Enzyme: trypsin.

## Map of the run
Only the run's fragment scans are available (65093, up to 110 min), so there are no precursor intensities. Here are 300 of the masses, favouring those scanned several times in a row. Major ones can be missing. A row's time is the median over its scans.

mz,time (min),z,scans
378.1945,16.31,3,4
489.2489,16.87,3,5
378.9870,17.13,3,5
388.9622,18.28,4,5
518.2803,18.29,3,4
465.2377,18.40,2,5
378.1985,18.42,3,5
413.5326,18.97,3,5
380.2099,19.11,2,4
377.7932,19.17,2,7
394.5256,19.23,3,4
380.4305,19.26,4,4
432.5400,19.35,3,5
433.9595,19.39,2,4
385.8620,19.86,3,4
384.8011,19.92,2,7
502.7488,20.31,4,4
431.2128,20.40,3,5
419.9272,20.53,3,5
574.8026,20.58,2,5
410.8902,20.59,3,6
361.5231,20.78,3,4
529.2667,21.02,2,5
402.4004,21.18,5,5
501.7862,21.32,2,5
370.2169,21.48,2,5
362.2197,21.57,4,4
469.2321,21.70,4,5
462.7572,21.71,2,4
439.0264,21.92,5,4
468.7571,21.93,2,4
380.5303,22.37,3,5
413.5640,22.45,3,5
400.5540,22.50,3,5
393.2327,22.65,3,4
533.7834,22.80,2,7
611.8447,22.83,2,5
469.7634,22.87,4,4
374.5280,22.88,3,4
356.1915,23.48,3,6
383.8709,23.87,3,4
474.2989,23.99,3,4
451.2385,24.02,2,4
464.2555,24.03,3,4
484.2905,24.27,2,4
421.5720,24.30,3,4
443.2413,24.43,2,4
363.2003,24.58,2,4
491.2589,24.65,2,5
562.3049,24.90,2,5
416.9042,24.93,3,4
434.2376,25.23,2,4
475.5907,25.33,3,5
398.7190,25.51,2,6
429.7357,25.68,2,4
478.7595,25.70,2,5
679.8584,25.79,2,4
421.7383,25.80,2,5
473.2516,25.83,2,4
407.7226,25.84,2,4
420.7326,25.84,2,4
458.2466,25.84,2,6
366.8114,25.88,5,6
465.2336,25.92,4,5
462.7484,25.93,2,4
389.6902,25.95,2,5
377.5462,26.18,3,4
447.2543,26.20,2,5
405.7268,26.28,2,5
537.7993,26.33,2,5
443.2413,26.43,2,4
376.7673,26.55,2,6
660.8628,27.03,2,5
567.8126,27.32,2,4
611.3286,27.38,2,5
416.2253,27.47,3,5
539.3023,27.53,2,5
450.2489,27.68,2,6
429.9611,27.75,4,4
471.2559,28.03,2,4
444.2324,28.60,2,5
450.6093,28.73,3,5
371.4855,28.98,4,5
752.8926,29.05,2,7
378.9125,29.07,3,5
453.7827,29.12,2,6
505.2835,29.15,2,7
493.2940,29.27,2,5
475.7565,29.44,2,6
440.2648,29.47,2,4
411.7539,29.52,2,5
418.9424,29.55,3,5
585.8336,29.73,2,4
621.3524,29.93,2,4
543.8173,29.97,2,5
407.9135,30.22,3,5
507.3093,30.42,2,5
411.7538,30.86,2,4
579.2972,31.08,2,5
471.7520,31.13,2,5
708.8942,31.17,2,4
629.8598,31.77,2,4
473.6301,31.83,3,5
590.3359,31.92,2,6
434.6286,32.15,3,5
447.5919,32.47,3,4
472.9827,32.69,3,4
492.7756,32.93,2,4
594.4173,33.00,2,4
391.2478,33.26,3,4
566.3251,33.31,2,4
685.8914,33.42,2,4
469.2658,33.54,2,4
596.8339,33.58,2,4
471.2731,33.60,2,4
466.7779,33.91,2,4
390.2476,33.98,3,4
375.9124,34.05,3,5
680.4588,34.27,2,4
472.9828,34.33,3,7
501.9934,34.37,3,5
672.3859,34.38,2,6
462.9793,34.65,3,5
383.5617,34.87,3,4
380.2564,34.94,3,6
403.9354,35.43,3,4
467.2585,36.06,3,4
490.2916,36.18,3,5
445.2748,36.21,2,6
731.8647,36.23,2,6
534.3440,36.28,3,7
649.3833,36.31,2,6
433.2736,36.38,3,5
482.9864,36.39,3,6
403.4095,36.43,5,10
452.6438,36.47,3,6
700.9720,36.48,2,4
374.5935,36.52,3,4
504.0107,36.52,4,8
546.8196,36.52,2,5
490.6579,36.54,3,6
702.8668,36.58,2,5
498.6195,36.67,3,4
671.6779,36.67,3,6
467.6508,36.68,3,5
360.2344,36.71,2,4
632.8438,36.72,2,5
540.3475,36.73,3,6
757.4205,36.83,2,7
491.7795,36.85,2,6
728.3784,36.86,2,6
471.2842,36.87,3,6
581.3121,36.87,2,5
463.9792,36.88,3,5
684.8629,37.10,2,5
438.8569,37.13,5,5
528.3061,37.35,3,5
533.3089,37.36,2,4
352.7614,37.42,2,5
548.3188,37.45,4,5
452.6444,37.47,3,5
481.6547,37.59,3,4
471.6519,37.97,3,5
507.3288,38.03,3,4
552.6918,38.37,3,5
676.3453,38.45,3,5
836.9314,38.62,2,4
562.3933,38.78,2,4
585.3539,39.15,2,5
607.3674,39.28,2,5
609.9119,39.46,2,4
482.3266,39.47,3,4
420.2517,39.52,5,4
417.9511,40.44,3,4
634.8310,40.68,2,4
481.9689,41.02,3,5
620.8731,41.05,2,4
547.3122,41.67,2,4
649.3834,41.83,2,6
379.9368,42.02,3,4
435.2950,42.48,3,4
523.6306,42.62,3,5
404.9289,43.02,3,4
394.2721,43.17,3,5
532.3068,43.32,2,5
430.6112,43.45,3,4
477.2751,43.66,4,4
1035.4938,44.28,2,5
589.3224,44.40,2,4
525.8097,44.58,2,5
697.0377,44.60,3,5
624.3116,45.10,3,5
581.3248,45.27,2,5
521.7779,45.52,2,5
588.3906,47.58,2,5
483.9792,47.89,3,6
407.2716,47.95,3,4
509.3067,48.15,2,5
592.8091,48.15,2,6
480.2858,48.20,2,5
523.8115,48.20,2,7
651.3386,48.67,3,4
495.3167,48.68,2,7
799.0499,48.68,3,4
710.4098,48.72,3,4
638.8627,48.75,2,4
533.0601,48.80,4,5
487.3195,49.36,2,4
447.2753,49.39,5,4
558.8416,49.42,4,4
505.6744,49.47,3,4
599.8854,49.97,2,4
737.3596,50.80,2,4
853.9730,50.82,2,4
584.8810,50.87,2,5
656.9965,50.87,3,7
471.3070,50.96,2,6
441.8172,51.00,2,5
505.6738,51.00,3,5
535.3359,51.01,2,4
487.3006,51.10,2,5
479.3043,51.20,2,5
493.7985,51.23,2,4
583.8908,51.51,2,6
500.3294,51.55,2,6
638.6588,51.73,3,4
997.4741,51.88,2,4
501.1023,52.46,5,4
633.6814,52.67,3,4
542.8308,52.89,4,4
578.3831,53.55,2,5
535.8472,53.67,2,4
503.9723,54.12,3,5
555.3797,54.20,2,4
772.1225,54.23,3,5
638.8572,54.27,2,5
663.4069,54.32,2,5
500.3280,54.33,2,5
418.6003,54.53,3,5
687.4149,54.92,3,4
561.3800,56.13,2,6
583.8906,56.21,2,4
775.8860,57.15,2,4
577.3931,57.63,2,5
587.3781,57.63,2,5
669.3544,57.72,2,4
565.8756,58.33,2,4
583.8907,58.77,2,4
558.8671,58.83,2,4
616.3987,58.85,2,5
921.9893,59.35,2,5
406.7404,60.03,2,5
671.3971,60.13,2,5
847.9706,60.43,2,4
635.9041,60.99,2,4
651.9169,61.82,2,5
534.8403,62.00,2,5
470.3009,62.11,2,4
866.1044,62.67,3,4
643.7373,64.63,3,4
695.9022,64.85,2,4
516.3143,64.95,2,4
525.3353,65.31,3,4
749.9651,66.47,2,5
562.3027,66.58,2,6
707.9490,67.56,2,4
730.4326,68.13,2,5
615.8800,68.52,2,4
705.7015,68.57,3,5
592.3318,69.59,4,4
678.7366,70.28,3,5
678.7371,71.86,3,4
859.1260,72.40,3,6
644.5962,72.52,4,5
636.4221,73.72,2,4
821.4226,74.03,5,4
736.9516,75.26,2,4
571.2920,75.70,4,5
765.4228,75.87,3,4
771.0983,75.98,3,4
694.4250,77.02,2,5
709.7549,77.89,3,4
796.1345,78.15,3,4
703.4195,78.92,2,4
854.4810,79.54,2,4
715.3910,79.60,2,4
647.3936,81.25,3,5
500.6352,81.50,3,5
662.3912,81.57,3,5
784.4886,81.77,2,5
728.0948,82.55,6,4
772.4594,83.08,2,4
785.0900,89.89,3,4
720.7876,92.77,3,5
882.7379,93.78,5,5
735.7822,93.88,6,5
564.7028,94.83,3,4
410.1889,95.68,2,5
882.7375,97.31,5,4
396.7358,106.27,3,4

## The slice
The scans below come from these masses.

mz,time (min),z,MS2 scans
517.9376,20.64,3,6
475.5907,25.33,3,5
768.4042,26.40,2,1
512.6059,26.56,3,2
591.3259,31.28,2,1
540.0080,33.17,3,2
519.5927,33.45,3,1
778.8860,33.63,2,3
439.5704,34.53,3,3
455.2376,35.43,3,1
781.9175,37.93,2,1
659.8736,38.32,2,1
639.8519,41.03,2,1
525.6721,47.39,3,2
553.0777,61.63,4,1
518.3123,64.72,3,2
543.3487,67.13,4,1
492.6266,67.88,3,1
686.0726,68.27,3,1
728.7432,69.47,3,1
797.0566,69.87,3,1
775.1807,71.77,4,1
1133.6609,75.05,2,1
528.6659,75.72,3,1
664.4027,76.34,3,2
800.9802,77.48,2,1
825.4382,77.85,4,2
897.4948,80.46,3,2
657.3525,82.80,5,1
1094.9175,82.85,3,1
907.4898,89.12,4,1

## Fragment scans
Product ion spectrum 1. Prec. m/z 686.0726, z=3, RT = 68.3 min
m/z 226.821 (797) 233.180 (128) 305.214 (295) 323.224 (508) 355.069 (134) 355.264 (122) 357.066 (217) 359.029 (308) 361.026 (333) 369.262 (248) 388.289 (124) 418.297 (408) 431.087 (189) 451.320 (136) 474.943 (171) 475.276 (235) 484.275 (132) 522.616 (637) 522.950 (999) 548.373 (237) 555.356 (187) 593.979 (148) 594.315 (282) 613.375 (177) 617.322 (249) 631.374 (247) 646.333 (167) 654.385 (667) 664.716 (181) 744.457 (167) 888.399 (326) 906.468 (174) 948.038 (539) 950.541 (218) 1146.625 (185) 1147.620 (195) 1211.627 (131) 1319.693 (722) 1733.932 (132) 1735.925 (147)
Annotation: y13 (1319.69), b1(2+) (369.26), b5(2+) (613.38), intact tag (305.21)
Ranking:
#1 [+304.2071]-K[+304.2071]PYVEAAISLGGSR	60%

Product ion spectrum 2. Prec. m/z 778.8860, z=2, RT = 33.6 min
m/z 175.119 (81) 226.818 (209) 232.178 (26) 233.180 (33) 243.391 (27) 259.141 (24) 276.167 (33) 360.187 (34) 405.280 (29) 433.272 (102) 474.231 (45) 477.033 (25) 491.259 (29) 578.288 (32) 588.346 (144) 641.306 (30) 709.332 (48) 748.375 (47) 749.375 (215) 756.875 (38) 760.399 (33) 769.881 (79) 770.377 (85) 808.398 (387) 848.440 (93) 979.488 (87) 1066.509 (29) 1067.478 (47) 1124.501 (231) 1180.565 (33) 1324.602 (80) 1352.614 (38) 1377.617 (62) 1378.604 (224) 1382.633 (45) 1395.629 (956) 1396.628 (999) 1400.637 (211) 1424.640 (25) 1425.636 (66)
Annotation: y1 (175.12), y2 (276.17), y4 (491.26), y5 (578.29), y6 (709.33), y7 (808.40), y10 (1067.48), y11 (1124.50), b1 (433.27), b5 (749.38), b6 (848.44), b7 (979.49), b8 (1066.51), b9 (1180.57), y2-NH3 (259.14), y3-NH3 (360.19), y4-NH3 (474.23), a1 (405.28), parent-H2O(2+) (769.88), parent-NH3(2+) (770.38)
Ranking:
#1 [+304.2071]-QGGSDVMSNTTR	99%

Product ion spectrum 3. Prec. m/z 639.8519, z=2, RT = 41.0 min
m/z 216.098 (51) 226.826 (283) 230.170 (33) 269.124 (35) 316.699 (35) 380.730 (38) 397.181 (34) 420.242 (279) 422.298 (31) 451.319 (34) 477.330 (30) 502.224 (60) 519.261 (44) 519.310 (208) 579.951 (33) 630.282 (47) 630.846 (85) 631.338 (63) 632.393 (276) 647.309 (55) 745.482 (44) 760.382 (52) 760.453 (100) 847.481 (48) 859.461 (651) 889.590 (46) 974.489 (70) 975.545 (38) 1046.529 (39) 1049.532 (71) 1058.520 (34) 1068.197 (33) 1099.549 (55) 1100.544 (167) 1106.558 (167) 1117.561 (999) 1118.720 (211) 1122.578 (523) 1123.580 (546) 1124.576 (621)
Annotation: y5 (647.31), y7 (859.46), b1 (420.24), b2 (519.31), b3 (632.39), b4 (760.45), b5 (847.48), b6 (975.55), y4-NH3 (502.22), y5-NH3 (630.28), parent-H2O(2+) (630.85), parent-NH3(2+) (631.34)
Ranking:
#1 [+304.2071]-DVLQSQER	99%

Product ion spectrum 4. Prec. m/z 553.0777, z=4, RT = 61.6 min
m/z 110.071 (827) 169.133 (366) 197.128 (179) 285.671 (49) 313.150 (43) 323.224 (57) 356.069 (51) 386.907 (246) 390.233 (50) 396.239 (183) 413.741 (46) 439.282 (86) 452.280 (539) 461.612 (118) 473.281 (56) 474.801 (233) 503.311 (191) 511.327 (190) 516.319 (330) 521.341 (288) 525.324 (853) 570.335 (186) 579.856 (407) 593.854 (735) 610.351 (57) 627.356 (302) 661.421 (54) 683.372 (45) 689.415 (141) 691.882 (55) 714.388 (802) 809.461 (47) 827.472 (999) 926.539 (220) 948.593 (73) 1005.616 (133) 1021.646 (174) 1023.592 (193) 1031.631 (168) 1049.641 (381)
Annotation: y4 (473.28), y5 (570.34), y5(2+) (285.67), y6 (627.36), y7 (714.39), y8 (827.47), y9 (926.54), y10 (1023.59), b5(2+) (439.28), b6 (948.59), b6(2+) (474.80), b7 (1049.64), b7(2+) (525.32), b8(2+) (593.85), b8(3+) (396.24), b10(3+) (461.61), y8-H2O (809.46), b7-H2O (1031.63), b7-H2O(2+) (516.32), a7 (1021.65), int. PV-CO (169.13), int. PV (197.13), int. SGPA (313.15), imm(H) (110.07)
Ranking:
#1 [+304.2071]-RVFAVATHPVLSGPAINR	99%

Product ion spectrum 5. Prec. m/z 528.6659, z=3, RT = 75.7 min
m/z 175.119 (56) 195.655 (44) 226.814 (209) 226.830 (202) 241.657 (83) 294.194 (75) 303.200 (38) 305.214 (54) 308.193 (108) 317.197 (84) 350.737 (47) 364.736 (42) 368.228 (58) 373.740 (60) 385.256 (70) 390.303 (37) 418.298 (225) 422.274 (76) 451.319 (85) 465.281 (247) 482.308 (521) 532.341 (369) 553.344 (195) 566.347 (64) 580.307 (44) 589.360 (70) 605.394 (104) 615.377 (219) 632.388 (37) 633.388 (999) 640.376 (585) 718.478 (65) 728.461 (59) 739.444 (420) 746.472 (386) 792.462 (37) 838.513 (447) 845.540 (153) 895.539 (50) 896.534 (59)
Annotation: y1 (175.12), y3 (385.26), y4 (482.31), y4(2+) (241.66), y5 (553.34), y6 (640.38), y7 (739.44), y8 (838.51), b1 (418.30), b2 (532.34), b3 (633.39), b4 (746.47), b5 (845.54), y3-NH3 (368.23), y4-NH3 (465.28), b3-H2O (615.38), b4-H2O (728.46), a1 (390.30), a3 (605.39), a4 (718.48), intact tag (305.21)
Ranking:
#1 [+304.2071]-INTIVVSAPPLR	99%

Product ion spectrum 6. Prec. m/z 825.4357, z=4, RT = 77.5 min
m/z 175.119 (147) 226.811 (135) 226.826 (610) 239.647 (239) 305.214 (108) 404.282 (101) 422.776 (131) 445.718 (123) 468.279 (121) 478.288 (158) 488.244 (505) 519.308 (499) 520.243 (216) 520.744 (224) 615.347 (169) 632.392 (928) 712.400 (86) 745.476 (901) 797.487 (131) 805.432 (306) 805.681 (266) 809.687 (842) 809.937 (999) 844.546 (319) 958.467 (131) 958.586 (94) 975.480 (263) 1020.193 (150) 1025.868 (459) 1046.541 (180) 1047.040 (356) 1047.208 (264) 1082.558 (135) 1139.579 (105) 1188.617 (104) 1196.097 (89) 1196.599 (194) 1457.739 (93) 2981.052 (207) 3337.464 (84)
Annotation: y1 (175.12), y3 (478.29), y3(2+) (239.65), y8(2+) (520.24), b1 (404.28), b2 (519.31), b3 (632.39), b4 (745.48), b5 (844.55), b6 (958.59), y8-CH4SO (975.48), y8-CH4SO(2+) (488.24), intact tag (305.21), y8(2+) isotope (520.74)
Ranking:
#1 [+304.2071]-VDILVNNAGGGGPK[+304.2071]PFDM[+15.9949]PMADFRR	45%
#2 [+304.2071]-VDILVNNAGGGGPK[+304.2071]PFDMPM[+15.9949]ADFRR	45%
Too few site-determining ions to place the modification firmly.

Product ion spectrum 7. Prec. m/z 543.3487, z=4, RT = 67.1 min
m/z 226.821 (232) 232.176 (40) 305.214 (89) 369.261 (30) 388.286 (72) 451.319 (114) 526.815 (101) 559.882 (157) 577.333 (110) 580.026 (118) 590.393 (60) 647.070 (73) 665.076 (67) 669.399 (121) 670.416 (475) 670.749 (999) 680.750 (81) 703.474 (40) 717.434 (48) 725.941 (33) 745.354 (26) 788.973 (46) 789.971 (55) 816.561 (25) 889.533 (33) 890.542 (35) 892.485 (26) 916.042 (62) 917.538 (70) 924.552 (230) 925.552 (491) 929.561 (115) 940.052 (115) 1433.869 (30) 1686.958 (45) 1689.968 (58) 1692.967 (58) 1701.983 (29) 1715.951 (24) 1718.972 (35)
Annotation: y1 (451.32), y7(2+) (559.88), y10 (1433.87), y10(2+) (717.43), b1(2+) (369.26), b4(2+) (526.82), b5(2+) (577.33), b7(2+) (669.40), b8(2+) (725.94), y2-NH3 (590.39), y3-NH3 (703.47), y4-NH3 (816.56), intact tag (305.21)
Ranking:
#1 [+304.2071]-K[+304.2071]AEDTLALLRK[+304.2071]	99%

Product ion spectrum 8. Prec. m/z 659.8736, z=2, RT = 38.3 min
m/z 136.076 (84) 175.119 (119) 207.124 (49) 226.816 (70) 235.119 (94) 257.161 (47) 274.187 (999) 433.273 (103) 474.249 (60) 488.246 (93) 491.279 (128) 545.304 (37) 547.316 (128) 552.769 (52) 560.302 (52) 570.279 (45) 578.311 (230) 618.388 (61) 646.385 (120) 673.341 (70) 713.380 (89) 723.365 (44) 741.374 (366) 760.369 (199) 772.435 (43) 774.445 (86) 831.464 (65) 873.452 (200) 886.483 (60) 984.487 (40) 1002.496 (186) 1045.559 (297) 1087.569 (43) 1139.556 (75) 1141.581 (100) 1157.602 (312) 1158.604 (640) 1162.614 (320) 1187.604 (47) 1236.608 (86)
Annotation: y1 (175.12), y2 (274.19), y5 (545.30), y7 (772.44), b1 (433.27), b2 (547.32), b3 (646.39), b4 (774.45), b5 (831.46), b7 (1045.56), y2-NH3 (257.16), a3 (618.39)
Ranking:
#1 [+304.2071]-QNVQGVDVR	99%

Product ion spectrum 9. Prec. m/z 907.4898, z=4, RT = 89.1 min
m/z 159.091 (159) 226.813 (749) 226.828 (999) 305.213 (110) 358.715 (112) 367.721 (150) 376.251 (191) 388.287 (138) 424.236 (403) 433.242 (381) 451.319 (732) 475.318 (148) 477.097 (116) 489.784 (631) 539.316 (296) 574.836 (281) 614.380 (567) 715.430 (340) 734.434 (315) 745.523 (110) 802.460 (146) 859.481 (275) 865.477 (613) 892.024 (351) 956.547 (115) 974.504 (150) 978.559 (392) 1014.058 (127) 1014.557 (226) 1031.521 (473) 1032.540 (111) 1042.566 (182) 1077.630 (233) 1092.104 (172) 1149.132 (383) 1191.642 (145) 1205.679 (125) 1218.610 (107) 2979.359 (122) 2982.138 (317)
Annotation: y1 (451.32), y2 (614.38), y3 (715.43), y4 (802.46), y5 (859.48), y6 (974.50), y7 (1031.52), b1 (376.25), b2 (475.32), b5 (734.43), b6 (865.48), b7 (978.56), b8 (1077.63), b12(2+) (892.02), b13(2+) (956.55), b14(2+) (1014.06), b15(2+) (1042.57), b16(2+) (1092.10), b17(2+) (1149.13), b18(2+) (1205.68), imm(W) (159.09), intact tag (305.21), b14(2+) isotope (1014.56)
Ranking:
#1 [+304.2071]-AVTGTMLVAAMK[+304.2071]EDGVNIWGDGSTYK[+304.2071]	99%

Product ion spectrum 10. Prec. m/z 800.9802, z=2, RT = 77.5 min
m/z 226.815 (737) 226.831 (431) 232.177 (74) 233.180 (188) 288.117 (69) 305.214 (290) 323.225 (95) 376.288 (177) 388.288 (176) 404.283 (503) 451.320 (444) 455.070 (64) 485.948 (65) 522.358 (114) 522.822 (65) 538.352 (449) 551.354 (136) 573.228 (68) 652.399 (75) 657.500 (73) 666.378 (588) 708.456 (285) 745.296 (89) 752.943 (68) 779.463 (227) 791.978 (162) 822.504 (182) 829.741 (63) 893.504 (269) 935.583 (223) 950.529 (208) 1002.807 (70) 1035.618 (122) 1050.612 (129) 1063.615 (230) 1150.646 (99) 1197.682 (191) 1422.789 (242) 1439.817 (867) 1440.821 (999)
Annotation: y1 (451.32), y2 (538.35), y4 (708.46), y5 (822.50), y6 (935.58), y7 (1050.61), y8 (1197.68), b1 (404.28), b2 (551.35), b3 (666.38), b4 (779.46), b5 (893.50), b6 (950.53), b7 (1063.62), b8 (1150.65), a1 (376.29), a7 (1035.62), parent-H2O(2+) (791.98), intact tag (305.21)
Ranking:
#1 [+304.2071]-VFDLNGISK[+304.2071]	99%

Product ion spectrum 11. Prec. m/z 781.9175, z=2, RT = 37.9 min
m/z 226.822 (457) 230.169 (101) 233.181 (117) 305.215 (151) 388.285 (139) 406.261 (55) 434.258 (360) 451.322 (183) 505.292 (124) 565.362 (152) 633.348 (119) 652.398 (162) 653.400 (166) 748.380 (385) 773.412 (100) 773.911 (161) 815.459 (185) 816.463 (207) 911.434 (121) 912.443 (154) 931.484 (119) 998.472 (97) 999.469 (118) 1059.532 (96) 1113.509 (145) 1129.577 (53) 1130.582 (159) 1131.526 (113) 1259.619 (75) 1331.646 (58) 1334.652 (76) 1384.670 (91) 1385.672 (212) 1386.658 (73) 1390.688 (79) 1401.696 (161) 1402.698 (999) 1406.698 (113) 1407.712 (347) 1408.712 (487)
Annotation: y1 (451.32), y2 (565.36), y3 (652.40), y4 (815.46), y7 (1129.58), b1 (434.26), b2 (505.29), b3 (633.35), b4 (748.38), b5 (911.43), b6 (998.47), a1 (406.26), parent-NH3(2+) (773.41), intact tag (305.22), parent-NH3(2+) isotope (773.91), b6 isotope (999.47)
Ranking:
#1 [+304.2071]-EAQDYSNK[+304.2071]	99%

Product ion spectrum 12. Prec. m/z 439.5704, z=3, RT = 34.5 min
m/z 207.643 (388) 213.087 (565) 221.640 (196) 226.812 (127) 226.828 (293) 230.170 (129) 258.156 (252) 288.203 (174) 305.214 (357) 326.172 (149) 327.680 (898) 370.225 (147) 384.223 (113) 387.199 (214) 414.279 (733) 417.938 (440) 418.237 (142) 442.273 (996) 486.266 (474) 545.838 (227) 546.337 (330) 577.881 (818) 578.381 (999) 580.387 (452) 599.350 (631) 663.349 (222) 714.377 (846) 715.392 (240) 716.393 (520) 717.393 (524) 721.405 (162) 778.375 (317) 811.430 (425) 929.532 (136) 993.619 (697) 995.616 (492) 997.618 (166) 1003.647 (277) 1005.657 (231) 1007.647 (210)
Annotation: y5 (663.35), y6 (778.38), b1 (442.27), b1(2+) (221.64), b3(2+) (327.68), b4(2+) (384.22), y2-CH4SO (258.16), y3-CH4SO (387.20), y4-CH4SO (486.27), y5-CH4SO (599.35), y6-CH4SO (714.38), y7-CH4SO (811.43), a1 (414.28), parent-CH4SO(3+) (418.24), int. PDI (326.17), intact tag (305.21)
Ranking:
#1 [+304.2071]-HPDIVEM[+15.9949]R	98%

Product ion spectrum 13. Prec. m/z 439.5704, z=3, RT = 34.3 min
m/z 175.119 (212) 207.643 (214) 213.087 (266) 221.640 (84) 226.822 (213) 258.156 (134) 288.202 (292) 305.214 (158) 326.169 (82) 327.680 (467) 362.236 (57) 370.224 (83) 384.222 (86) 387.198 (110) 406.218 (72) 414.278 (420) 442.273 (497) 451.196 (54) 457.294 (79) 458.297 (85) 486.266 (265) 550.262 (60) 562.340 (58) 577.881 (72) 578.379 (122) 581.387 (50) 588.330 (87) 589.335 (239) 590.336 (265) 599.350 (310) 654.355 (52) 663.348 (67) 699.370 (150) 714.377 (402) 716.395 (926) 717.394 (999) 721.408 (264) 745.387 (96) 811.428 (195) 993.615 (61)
Same precursor as scan 12 and at about the same time. The peaks in common include scan 12's b1, b1(2+), b3(2+), b4(2+) and y5.
Annotation: y1 (175.12), y3 (451.20), y4 (550.26), y5 (663.35), b1 (442.27), b1(2+) (221.64), b3 (654.36), b3(2+) (327.68), b4(2+) (384.22), y2-CH4SO (258.16), y3-CH4SO (387.20), y4-CH4SO (486.27), y5-CH4SO (599.35), y6-CH4SO (714.38), y7-CH4SO (811.43), a1 (414.28), int. PDI (326.17), intact tag (305.21)
Ranking:
#1 [+304.2071]-HPDIVEM[+15.9949]R	99%

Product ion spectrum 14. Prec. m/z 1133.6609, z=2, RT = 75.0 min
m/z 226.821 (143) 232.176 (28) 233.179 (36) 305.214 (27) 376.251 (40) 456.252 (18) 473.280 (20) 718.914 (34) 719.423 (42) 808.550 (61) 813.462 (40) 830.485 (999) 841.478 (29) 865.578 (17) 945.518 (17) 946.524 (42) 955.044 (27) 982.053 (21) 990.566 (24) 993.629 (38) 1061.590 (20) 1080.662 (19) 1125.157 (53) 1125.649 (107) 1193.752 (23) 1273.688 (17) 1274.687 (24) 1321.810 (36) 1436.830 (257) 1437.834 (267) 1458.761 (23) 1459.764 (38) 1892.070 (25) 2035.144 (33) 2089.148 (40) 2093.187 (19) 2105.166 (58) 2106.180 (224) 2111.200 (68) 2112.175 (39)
Annotation: y4 (473.28), y7 (830.49), y8 (945.52), y11 (1273.69), y13 (1458.76), b1 (376.25), b2 (808.55), b3 (865.58), b4 (993.63), b5 (1080.66), b6 (1193.75), b7 (1321.81), b8 (1436.83), b8(2+) (718.91), y4-NH3 (456.25), y7-NH3 (813.46), parent-NH3(2+) (1125.16), intact tag (305.21), b8(2+) isotope (719.42), parent-NH3(2+) isotope (1125.65), y11 isotope (1274.69), b8 isotope (1437.83), y13 isotope (1459.76)
Ranking:
#1 [+304.2071]-AK[+304.2071]GQSLQDPFLNALR	99%

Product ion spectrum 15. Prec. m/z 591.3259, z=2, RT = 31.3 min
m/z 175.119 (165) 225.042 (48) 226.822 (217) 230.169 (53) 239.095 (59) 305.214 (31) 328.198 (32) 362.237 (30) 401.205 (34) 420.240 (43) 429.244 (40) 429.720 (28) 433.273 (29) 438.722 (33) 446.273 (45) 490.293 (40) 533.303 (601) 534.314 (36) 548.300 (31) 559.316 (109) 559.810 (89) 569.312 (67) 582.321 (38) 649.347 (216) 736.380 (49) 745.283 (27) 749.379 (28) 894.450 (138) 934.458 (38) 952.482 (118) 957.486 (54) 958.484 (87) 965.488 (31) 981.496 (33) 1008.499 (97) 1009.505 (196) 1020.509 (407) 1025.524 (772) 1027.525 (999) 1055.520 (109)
Annotation: y1 (175.12), y4 (446.27), y5 (533.30), y7 (749.38), b1 (362.24), b2 (433.27), b4 (649.35), b5 (736.38), b7 (894.45), y3-NH3 (328.20), y4-NH3 (429.24), parent-H2O(2+) (582.32), intact tag (305.21)
Ranking:
#1 [+304.2071]-GATDSTGIR	99%

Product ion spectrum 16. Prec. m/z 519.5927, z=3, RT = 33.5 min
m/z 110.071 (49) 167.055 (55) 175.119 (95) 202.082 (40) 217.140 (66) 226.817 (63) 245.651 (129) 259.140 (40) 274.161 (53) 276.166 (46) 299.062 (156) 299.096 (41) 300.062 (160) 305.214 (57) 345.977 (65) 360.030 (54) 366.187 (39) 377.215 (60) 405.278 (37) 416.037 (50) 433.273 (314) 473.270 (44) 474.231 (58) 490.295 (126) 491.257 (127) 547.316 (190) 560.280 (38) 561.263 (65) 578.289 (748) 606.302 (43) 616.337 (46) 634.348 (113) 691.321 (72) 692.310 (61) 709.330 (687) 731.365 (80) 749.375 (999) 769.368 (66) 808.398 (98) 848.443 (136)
Same neutral mass as scan 2, at another charge and at about the same time. Recurring here: scan 2's b5, b6, y1, y2, y4, y5, y6 and y7.
Annotation: y1 (175.12), y2 (276.17), y3 (377.22), y4 (491.26), y5 (578.29), y6 (709.33), y7 (808.40), b1 (433.27), b2 (490.30), b3 (547.32), b4 (634.35), b5 (749.38), b6 (848.44), y2-NH3 (259.14), y4-NH3 (474.23), y5-H2O (560.28), y5-NH3 (561.26), y6-H2O (691.32), b2-NH3 (473.27), b4-H2O (616.34), b5-H2O (731.37), a1 (405.28), int. SN (202.08), intact tag (305.21)
Ranking:
#1 [+304.2071]-QGGSDVMSNTTR	99%

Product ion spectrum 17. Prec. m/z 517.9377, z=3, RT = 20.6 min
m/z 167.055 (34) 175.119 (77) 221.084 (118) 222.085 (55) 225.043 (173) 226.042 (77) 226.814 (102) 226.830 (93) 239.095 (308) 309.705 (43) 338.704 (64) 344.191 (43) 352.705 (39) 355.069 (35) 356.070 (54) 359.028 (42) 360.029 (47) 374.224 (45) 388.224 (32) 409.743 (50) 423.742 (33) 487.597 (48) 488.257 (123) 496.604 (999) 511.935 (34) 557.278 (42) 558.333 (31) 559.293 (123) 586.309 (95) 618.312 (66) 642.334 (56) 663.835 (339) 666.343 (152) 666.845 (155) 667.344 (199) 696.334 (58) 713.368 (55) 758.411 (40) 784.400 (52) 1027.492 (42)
Annotation: y1 (175.12), y6 (488.26), y7 (559.29), b3(2+) (352.71), b4(2+) (388.22), b5(2+) (423.74), b10(2+) (618.31), y8-CH4SO (642.33), y9-CH4SO (713.37), y12-CH4SO (1027.49), b2-NH3 (558.33), b3-NH3(2+) (344.19), b4-NH3 (758.41), parent-CH4SO(3+) (496.60), parent-H2O(3+) (511.94)
Ranking:
#1 [+304.2071]-RNEAAM[+15.9949]AGGGAAR	90%

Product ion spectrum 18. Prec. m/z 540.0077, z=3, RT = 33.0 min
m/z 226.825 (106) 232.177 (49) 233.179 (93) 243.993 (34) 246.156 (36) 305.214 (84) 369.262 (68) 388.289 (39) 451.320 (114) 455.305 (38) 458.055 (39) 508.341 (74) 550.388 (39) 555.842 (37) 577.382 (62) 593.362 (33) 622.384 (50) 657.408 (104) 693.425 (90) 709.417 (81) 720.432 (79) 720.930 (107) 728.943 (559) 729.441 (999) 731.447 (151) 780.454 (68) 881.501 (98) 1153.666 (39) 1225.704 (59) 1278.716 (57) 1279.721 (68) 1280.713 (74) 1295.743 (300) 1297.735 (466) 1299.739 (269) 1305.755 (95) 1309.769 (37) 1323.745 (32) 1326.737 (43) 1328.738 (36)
Annotation: y1 (451.32), y2 (508.34), y3 (622.38), y4 (709.42), y5 (780.45), y6 (881.50), b1(2+) (369.26), b3(2+) (455.31), b5(2+) (555.84), intact tag (305.21)
Ranking:
#1 [+304.2071]-K[+304.2071]TASNGK[+304.2071]	90%

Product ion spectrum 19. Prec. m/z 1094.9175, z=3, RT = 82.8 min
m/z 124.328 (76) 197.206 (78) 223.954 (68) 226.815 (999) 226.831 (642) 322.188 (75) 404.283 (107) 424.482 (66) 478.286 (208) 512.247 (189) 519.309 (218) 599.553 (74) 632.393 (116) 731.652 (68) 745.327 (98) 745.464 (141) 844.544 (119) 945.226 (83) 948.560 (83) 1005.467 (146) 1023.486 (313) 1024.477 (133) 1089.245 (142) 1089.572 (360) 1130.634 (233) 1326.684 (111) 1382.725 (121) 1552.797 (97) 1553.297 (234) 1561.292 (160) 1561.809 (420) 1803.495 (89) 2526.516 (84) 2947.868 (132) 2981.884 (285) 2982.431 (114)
Annotation: y3 (478.29), y8 (1023.49), y8(2+) (512.25), y23(2+) (1382.73), b1 (404.28), b2 (519.31), b3 (632.39), b5 (844.54), b17(2+) (1130.63), y8-H2O (1005.47), parent-NH3(3+) (1089.25), parent-NH3(3+) isotope (1089.57)
Ranking:
#1 [+304.2071]-VDILVNNAGGGGPK[+304.2071]PFDMPMADFRR	90%

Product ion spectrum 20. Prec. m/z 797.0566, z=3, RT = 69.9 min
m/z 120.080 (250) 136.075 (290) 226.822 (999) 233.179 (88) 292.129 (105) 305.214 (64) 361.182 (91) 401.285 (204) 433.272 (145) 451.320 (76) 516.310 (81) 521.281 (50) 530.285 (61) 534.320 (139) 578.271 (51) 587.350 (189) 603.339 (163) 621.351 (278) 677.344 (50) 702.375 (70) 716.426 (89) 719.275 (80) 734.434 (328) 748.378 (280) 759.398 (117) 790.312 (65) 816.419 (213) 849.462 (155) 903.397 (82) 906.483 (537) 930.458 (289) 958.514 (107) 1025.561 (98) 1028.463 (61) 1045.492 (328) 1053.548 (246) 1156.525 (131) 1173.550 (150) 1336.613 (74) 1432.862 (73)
Annotation: y3 (401.29), y4 (516.31), y5 (587.35), y6 (702.38), y7 (759.40), y8 (816.42), y9 (930.46), y10 (1045.49), y11 (1173.55), y12 (1336.61), b1 (433.27), b2 (534.32), b3 (621.35), b4 (734.43), b5 (849.46), b6 (906.48), b7 (1053.55), y10-NH3 (1028.46), y11-NH3 (1156.53), y11-H2O(2+) (578.27), b3-H2O (603.34), b4-H2O (716.43), a7 (1025.56), int. YQ (292.13), imm(F) (120.08), imm(Y) (136.08), intact tag (305.21)
Ranking:
#1 [+304.2071]-QTSLN[+0.9840]GFYQDNGGDADLLR	99%

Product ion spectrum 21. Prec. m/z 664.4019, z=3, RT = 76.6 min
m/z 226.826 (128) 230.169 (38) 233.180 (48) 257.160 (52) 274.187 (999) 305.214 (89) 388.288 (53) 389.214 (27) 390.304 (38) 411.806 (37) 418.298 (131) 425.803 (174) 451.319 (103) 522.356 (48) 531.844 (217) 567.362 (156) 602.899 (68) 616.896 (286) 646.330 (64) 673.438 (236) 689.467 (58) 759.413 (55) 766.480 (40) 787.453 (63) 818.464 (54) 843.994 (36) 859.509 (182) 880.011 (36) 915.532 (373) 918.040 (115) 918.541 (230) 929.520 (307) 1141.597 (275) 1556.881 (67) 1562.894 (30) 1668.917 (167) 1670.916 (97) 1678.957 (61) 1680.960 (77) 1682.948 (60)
Annotation: y2 (274.19), y3 (389.21), y5 (646.33), y6 (759.41), y8 (929.52), y10 (1141.60), y11(2+) (787.45), b1 (418.30), b2(2+) (425.80), b4(2+) (531.84), b5(2+) (567.36), b6(2+) (616.90), b7(2+) (673.44), b8(2+) (766.48), b10(2+) (859.51), y2-NH3 (257.16), y11-NH3 (1556.88), a1 (390.30), intact tag (305.21)
Ranking:
#1 [+304.2071]-LK[+304.2071]PDAVIWADVR	99%

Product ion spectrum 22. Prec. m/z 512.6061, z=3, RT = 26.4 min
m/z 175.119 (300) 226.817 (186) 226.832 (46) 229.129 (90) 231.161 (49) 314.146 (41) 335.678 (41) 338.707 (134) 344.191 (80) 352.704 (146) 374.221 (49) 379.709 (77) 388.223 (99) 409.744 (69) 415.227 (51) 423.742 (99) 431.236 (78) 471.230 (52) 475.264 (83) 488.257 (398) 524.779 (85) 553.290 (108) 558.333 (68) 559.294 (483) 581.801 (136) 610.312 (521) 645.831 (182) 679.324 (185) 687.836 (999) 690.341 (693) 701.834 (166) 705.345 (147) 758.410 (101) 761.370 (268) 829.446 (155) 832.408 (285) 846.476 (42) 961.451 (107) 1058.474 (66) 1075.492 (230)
Relative to scan 17, this peptide measures about 15.99 Da lighter. The peaks in common include that scan's b3(2+), b4(2+), b5(2+), y1, y6 and y7. Moved by the same mass, divided by the ion's charge: that scan's b10(2+) to 610.31.
Annotation: y1 (175.12), y5 (431.24), y6 (488.26), y7 (559.29), y8 (690.34), y9 (761.37), y10 (832.41), y11 (961.45), y12 (1075.49), b1(2+) (231.16), b3(2+) (352.70), b4(2+) (388.22), b5 (846.48), b5(2+) (423.74), b7(2+) (524.78), b8(2+) (553.29), b9(2+) (581.80), b10(2+) (610.31), b11(2+) (645.83), y2-NH3 (229.13), y6-NH3 (471.23), y12-NH3 (1058.47), b2-NH3 (558.33), b3-NH3(2+) (344.19), b4-NH3 (758.41), b4-NH3(2+) (379.71), b5-NH3 (829.45), b5-NH3(2+) (415.23)
Ranking:
#1 [+304.2071]-RNEAAMAGGGAAR	99%

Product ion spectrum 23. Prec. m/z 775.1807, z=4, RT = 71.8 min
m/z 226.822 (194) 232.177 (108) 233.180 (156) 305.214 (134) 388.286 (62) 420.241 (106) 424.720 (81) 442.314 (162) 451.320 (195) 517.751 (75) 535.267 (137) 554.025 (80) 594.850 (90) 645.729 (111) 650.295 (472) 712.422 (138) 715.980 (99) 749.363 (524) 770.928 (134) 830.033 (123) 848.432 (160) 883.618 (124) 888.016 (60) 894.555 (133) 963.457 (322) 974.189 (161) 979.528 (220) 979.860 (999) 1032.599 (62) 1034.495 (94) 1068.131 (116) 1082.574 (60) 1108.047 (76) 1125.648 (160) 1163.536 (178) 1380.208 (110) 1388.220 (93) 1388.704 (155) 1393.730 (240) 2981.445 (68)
Annotation: y1 (451.32), y2 (883.62), y2(2+) (442.31), y4(2+) (715.98), y6(2+) (830.03), y7(2+) (894.56), y8(3+) (645.73), y10(2+) (1068.13), y10(3+) (712.42), y11(2+) (1125.65), b1 (420.24), b2 (535.27), b3 (650.30), b4 (749.36), b5 (848.43), b6 (963.46), b7 (1034.50), b8 (1163.54), b14(2+) (1108.05), parent-NH3(4+) (770.93), intact tag (305.21)
Ranking:
#1 [+304.2071]-DDDVVDAEFEEVK[+304.2071]DK[+304.2071]K[+304.2071]	99%

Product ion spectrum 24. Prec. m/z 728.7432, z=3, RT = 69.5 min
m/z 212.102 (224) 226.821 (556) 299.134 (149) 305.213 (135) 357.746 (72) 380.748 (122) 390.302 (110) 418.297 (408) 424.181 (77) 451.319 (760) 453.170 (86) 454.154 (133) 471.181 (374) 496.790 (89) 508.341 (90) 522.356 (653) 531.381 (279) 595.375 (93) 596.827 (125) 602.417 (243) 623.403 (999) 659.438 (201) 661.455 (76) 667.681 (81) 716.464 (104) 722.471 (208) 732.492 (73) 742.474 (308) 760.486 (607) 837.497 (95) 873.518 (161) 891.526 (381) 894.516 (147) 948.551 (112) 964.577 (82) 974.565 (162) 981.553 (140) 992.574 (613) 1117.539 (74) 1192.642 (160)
Annotation: y1 (451.32), y2 (522.36), y3 (623.40), y4 (722.47), y5 (837.50), y6 (894.52), y7 (981.55), y9 (1192.64), y9(2+) (596.83), b1 (418.30), b2 (531.38), b3 (602.42), b4 (659.44), b5 (760.49), b6 (891.53), b7 (992.57), b5-H2O (742.47), b6-H2O (873.52), b7-H2O (974.57), a1 (390.30), a5 (732.49), a7 (964.58), int. PN (212.10), int. PNS (299.13), int. PNSGD (471.18), intact tag (305.21)
Ranking:
#1 [+304.2071]-ILAGTMTPNSGDVTAK[+304.2071]	99%

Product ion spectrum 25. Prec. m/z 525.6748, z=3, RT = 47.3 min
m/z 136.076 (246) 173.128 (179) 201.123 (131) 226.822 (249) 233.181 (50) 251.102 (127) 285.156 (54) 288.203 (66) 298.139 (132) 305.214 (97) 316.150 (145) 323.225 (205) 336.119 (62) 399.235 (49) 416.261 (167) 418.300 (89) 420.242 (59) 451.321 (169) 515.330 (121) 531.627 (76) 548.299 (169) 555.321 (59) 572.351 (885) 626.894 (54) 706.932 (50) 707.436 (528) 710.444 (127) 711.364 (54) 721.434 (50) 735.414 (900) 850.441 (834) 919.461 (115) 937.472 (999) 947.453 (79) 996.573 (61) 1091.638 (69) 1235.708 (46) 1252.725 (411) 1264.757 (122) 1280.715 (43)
Annotation: none
Ranking: no reliable match

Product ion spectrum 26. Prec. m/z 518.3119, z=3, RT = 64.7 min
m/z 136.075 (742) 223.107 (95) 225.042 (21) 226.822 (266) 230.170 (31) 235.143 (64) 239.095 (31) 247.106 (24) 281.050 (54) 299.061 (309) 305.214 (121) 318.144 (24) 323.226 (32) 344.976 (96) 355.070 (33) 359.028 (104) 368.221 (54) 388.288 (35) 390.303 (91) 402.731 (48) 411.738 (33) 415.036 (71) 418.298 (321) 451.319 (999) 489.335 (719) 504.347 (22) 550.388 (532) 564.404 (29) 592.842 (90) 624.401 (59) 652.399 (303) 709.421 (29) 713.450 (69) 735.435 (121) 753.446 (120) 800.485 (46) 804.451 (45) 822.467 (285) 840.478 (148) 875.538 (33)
Annotation: y1 (451.32), y2 (550.39), y3 (713.45), y4 (800.49), b1 (418.30), b2 (489.34), b3 (652.40), b4 (753.45), b5 (840.48), b4-H2O (735.44), b5-H2O (822.47), a1 (390.30), a3 (624.40), imm(Y) (136.08), intact tag (305.21)
Ranking:
#1 [+304.2071]-IAYTSYVK[+304.2071]	99%

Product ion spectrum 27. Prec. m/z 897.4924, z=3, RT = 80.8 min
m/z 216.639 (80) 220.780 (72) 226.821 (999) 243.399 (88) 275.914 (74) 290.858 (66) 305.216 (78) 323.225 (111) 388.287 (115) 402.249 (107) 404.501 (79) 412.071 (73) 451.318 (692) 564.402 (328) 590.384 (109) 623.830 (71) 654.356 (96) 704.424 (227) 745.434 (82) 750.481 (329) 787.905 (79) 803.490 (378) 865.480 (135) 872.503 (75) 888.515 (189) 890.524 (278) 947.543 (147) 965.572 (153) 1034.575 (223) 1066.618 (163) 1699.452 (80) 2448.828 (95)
Annotation: y1 (451.32), y2 (564.40), y3 (750.48), y5 (965.57), y6 (1066.62), b3 (590.38), b4 (704.42), b5 (803.49), b6 (890.52), b7 (947.54), b8 (1034.58)
Ranking:
#1 [+304.2071]-TALNVSGSM[+15.9949]TAGTLTSQWLK[+304.2071]	99%

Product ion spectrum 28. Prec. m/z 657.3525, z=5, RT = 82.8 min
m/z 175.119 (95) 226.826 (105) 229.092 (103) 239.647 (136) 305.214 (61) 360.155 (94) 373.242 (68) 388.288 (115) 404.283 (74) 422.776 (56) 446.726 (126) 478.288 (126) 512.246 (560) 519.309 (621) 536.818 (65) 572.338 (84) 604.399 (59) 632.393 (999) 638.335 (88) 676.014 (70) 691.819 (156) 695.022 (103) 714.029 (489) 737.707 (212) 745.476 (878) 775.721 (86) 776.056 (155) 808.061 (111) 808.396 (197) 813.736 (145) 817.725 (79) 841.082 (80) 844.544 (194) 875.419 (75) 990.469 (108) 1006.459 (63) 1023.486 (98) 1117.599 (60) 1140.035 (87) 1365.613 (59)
The same neutral mass as scan 19, at another charge and at about the same time. Recurring here: that scan's b1, b2, b3, b5, y3, y8 and y8(2+).
Annotation: y1 (175.12), y3 (478.29), y3(2+) (239.65), y7(2+) (446.73), y8 (1023.49), y8(2+) (512.25), y11(2+) (691.82), y15(3+) (676.01), y16(3+) (695.02), y17(3+) (714.03), y18(3+) (737.71), y19(3+) (775.72), y20(3+) (813.74), b1 (404.28), b2 (519.31), b3 (632.39), b4 (745.48), b5 (844.54), y7-NH3 (875.42), y8-NH3 (1006.46), y11-NH3 (1365.61), a3 (604.40), int. NN (229.09), int. PFD (360.16), intact tag (305.21), y19(3+) isotope (776.06)
Ranking:
#1 [+304.2071]-VDILVNNAGGGGPK[+304.2071]PFDMPMADFRR	99%

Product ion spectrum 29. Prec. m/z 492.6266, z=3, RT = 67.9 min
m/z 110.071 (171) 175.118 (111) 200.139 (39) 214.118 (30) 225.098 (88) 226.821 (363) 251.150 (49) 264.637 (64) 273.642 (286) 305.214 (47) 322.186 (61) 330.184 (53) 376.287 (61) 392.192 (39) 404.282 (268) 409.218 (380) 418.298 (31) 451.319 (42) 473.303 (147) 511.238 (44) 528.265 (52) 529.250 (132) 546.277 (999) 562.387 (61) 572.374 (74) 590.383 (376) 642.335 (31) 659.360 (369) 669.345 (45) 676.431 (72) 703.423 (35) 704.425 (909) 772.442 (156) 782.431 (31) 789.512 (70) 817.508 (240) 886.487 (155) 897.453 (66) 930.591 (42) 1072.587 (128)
Annotation: y1 (175.12), y2 (322.19), y3 (409.22), y4 (546.28), y4(2+) (273.64), y5 (659.36), y5(2+) (330.18), y6 (772.44), y7 (886.49), y9 (1072.59), b1 (404.28), b3 (590.38), b4 (704.43), b5 (817.51), b6 (930.59), y3-NH3 (392.19), y4-H2O (528.27), y4-NH3 (529.25), y4-H2O(2+) (264.64), y5-NH3 (642.34), b2-H2O (473.30), b3-H2O (572.37), a1 (376.29), a3 (562.39), a4 (676.43), a5 (789.51), int. VN (214.12), int. HS (225.10), int. IH (251.15), imm(H) (110.07), intact tag (305.21)
Ranking:
#1 [+304.2071]-VSVNLIHSFR	99%

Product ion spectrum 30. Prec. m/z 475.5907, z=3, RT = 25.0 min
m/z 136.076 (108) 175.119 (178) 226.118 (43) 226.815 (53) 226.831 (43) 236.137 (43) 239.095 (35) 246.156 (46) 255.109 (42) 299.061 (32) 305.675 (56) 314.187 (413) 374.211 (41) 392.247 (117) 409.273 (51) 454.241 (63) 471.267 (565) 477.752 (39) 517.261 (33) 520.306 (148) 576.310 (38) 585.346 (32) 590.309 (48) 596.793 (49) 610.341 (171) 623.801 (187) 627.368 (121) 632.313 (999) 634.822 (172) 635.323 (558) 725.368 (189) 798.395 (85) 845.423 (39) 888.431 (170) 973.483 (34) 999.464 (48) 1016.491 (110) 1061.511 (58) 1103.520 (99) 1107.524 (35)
Annotation: y1 (175.12), y2 (246.16), y3 (374.21), y4 (471.27), y4(2+) (236.14), y5 (627.37), y5(2+) (314.19), y8(2+) (517.26), b1 (392.25), b2 (520.31), b4 (798.40), b5(2+) (477.75), b7(2+) (590.31), y4-NH3 (454.24), y5-NH3 (610.34), y5-NH3(2+) (305.68), y6-NH3 (725.37), y7-NH3 (888.43), y8-NH3 (1016.49), int. PQ (226.12), imm(Y) (136.08)
Ranking:
#1 [+304.2071]-SQYDRPQAR	99%

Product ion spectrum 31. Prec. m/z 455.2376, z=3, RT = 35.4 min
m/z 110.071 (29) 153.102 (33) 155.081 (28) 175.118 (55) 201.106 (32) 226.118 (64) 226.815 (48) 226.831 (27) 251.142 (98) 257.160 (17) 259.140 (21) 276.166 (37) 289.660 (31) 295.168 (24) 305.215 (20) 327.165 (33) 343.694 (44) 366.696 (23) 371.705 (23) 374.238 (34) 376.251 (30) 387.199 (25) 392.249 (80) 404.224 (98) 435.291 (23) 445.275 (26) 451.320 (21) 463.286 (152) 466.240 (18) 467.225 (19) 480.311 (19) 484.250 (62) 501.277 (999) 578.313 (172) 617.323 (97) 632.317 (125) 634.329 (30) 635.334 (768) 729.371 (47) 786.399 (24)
Annotation: y1 (175.12), y2 (276.17), y3 (404.22), y4 (501.28), y4(2+) (251.14), y5 (632.32), y6 (729.37), y7 (786.40), b1 (392.25), b2 (463.29), b3 (578.31), b4 (635.33), y2-NH3 (259.14), y3-NH3 (387.20), y4-NH3 (484.25), b2-H2O (445.28), b4-H2O (617.32), a2 (435.29), int. GP (155.08), int. PQ (226.12), int. PQT (327.17), intact tag (305.22)
Ranking:
#1 [+304.2071]-SADGPMPQTR	99%

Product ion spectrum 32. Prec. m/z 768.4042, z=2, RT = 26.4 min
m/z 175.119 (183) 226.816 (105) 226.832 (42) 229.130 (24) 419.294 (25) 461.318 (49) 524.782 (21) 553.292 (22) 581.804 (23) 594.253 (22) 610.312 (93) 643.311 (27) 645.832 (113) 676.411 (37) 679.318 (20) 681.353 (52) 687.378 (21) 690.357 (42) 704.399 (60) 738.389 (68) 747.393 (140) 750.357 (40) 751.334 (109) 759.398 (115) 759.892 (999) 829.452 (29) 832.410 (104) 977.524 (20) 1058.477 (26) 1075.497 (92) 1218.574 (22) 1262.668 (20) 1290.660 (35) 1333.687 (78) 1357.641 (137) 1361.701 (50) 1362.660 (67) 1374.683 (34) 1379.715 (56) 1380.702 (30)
The same neutral mass as scan 22, at another charge and at about the same time. Recurring here: scan 22's b7(2+), b8(2+), b9(2+), b10(2+), b11(2+), y1, y10 and y12.
Annotation: y1 (175.12), y10 (832.41), y12 (1075.50), b1 (461.32), b3 (704.40), b6 (977.52), b7(2+) (524.78), b8(2+) (553.29), b9(2+) (581.80), b10(2+) (610.31), b11 (1290.66), b11(2+) (645.83), b12 (1361.70), b12(2+) (681.35), y2-NH3 (229.13), y12-NH3 (1058.48), b3-NH3 (687.38), b5-NH3 (829.45), a3 (676.41), a11 (1262.67), parent-H2O(2+) (759.40), parent-NH3(2+) (759.89)
Ranking:
#1 [+304.2071]-RNEAAMAGGGAAR	99%

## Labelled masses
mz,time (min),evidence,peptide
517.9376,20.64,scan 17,[+304.2071]-RNEAAM[+15.9949]AGGGAAR
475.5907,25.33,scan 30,[+304.2071]-SQYDRPQAR
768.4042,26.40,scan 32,[+304.2071]-RNEAAMAGGGAAR
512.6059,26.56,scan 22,[+304.2071]-RNEAAMAGGGAAR
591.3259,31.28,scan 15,[+304.2071]-GATDSTGIR
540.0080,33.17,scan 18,[+304.2071]-K[+304.2071]TASNGK[+304.2071]
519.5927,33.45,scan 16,[+304.2071]-QGGSDVMSNTTR
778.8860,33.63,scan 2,[+304.2071]-QGGSDVMSNTTR
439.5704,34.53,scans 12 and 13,[+304.2071]-HPDIVEM[+15.9949]R
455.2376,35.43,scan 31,[+304.2071]-SADGPMPQTR
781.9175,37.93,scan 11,[+304.2071]-EAQDYSNK[+304.2071]
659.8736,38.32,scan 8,[+304.2071]-QNVQGVDVR
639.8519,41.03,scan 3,[+304.2071]-DVLQSQER
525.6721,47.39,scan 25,not assigned
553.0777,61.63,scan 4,[+304.2071]-RVFAVATHPVLSGPAINR
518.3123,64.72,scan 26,[+304.2071]-IAYTSYVK[+304.2071]
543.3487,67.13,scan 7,[+304.2071]-K[+304.2071]AEDTLALLRK[+304.2071]
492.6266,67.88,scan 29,[+304.2071]-VSVNLIHSFR
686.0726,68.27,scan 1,[+304.2071]-K[+304.2071]PYVEAAISLGGSR (uncertain)
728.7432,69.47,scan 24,[+304.2071]-ILAGTMTPNSGDVTAK[+304.2071]
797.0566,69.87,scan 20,[+304.2071]-QTSLN[+0.9840]GFYQDNGGDADLLR
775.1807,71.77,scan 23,[+304.2071]-DDDVVDAEFEEVK[+304.2071]DK[+304.2071]K[+304.2071]
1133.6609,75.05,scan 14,[+304.2071]-AK[+304.2071]GQSLQDPFLNALR
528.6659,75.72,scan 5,[+304.2071]-INTIVVSAPPLR
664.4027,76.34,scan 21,[+304.2071]-LK[+304.2071]PDAVIWADVR
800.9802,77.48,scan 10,[+304.2071]-VFDLNGISK[+304.2071]
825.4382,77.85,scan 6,[+304.2071]-VDILVNNAGGGGPK[+304.2071]PFDM[+15.9949]PMADFRR (site uncertain)
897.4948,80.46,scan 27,[+304.2071]-TALNVSGSM[+15.9949]TAGTLTSQWLK[+304.2071]
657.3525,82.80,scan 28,[+304.2071]-VDILVNNAGGGGPK[+304.2071]PFDMPMADFRR
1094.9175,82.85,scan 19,[+304.2071]-VDILVNNAGGGGPK[+304.2071]PFDMPMADFRR
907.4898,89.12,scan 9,[+304.2071]-AVTGTMLVAAMK[+304.2071]EDGVNIWGDGSTYK[+304.2071]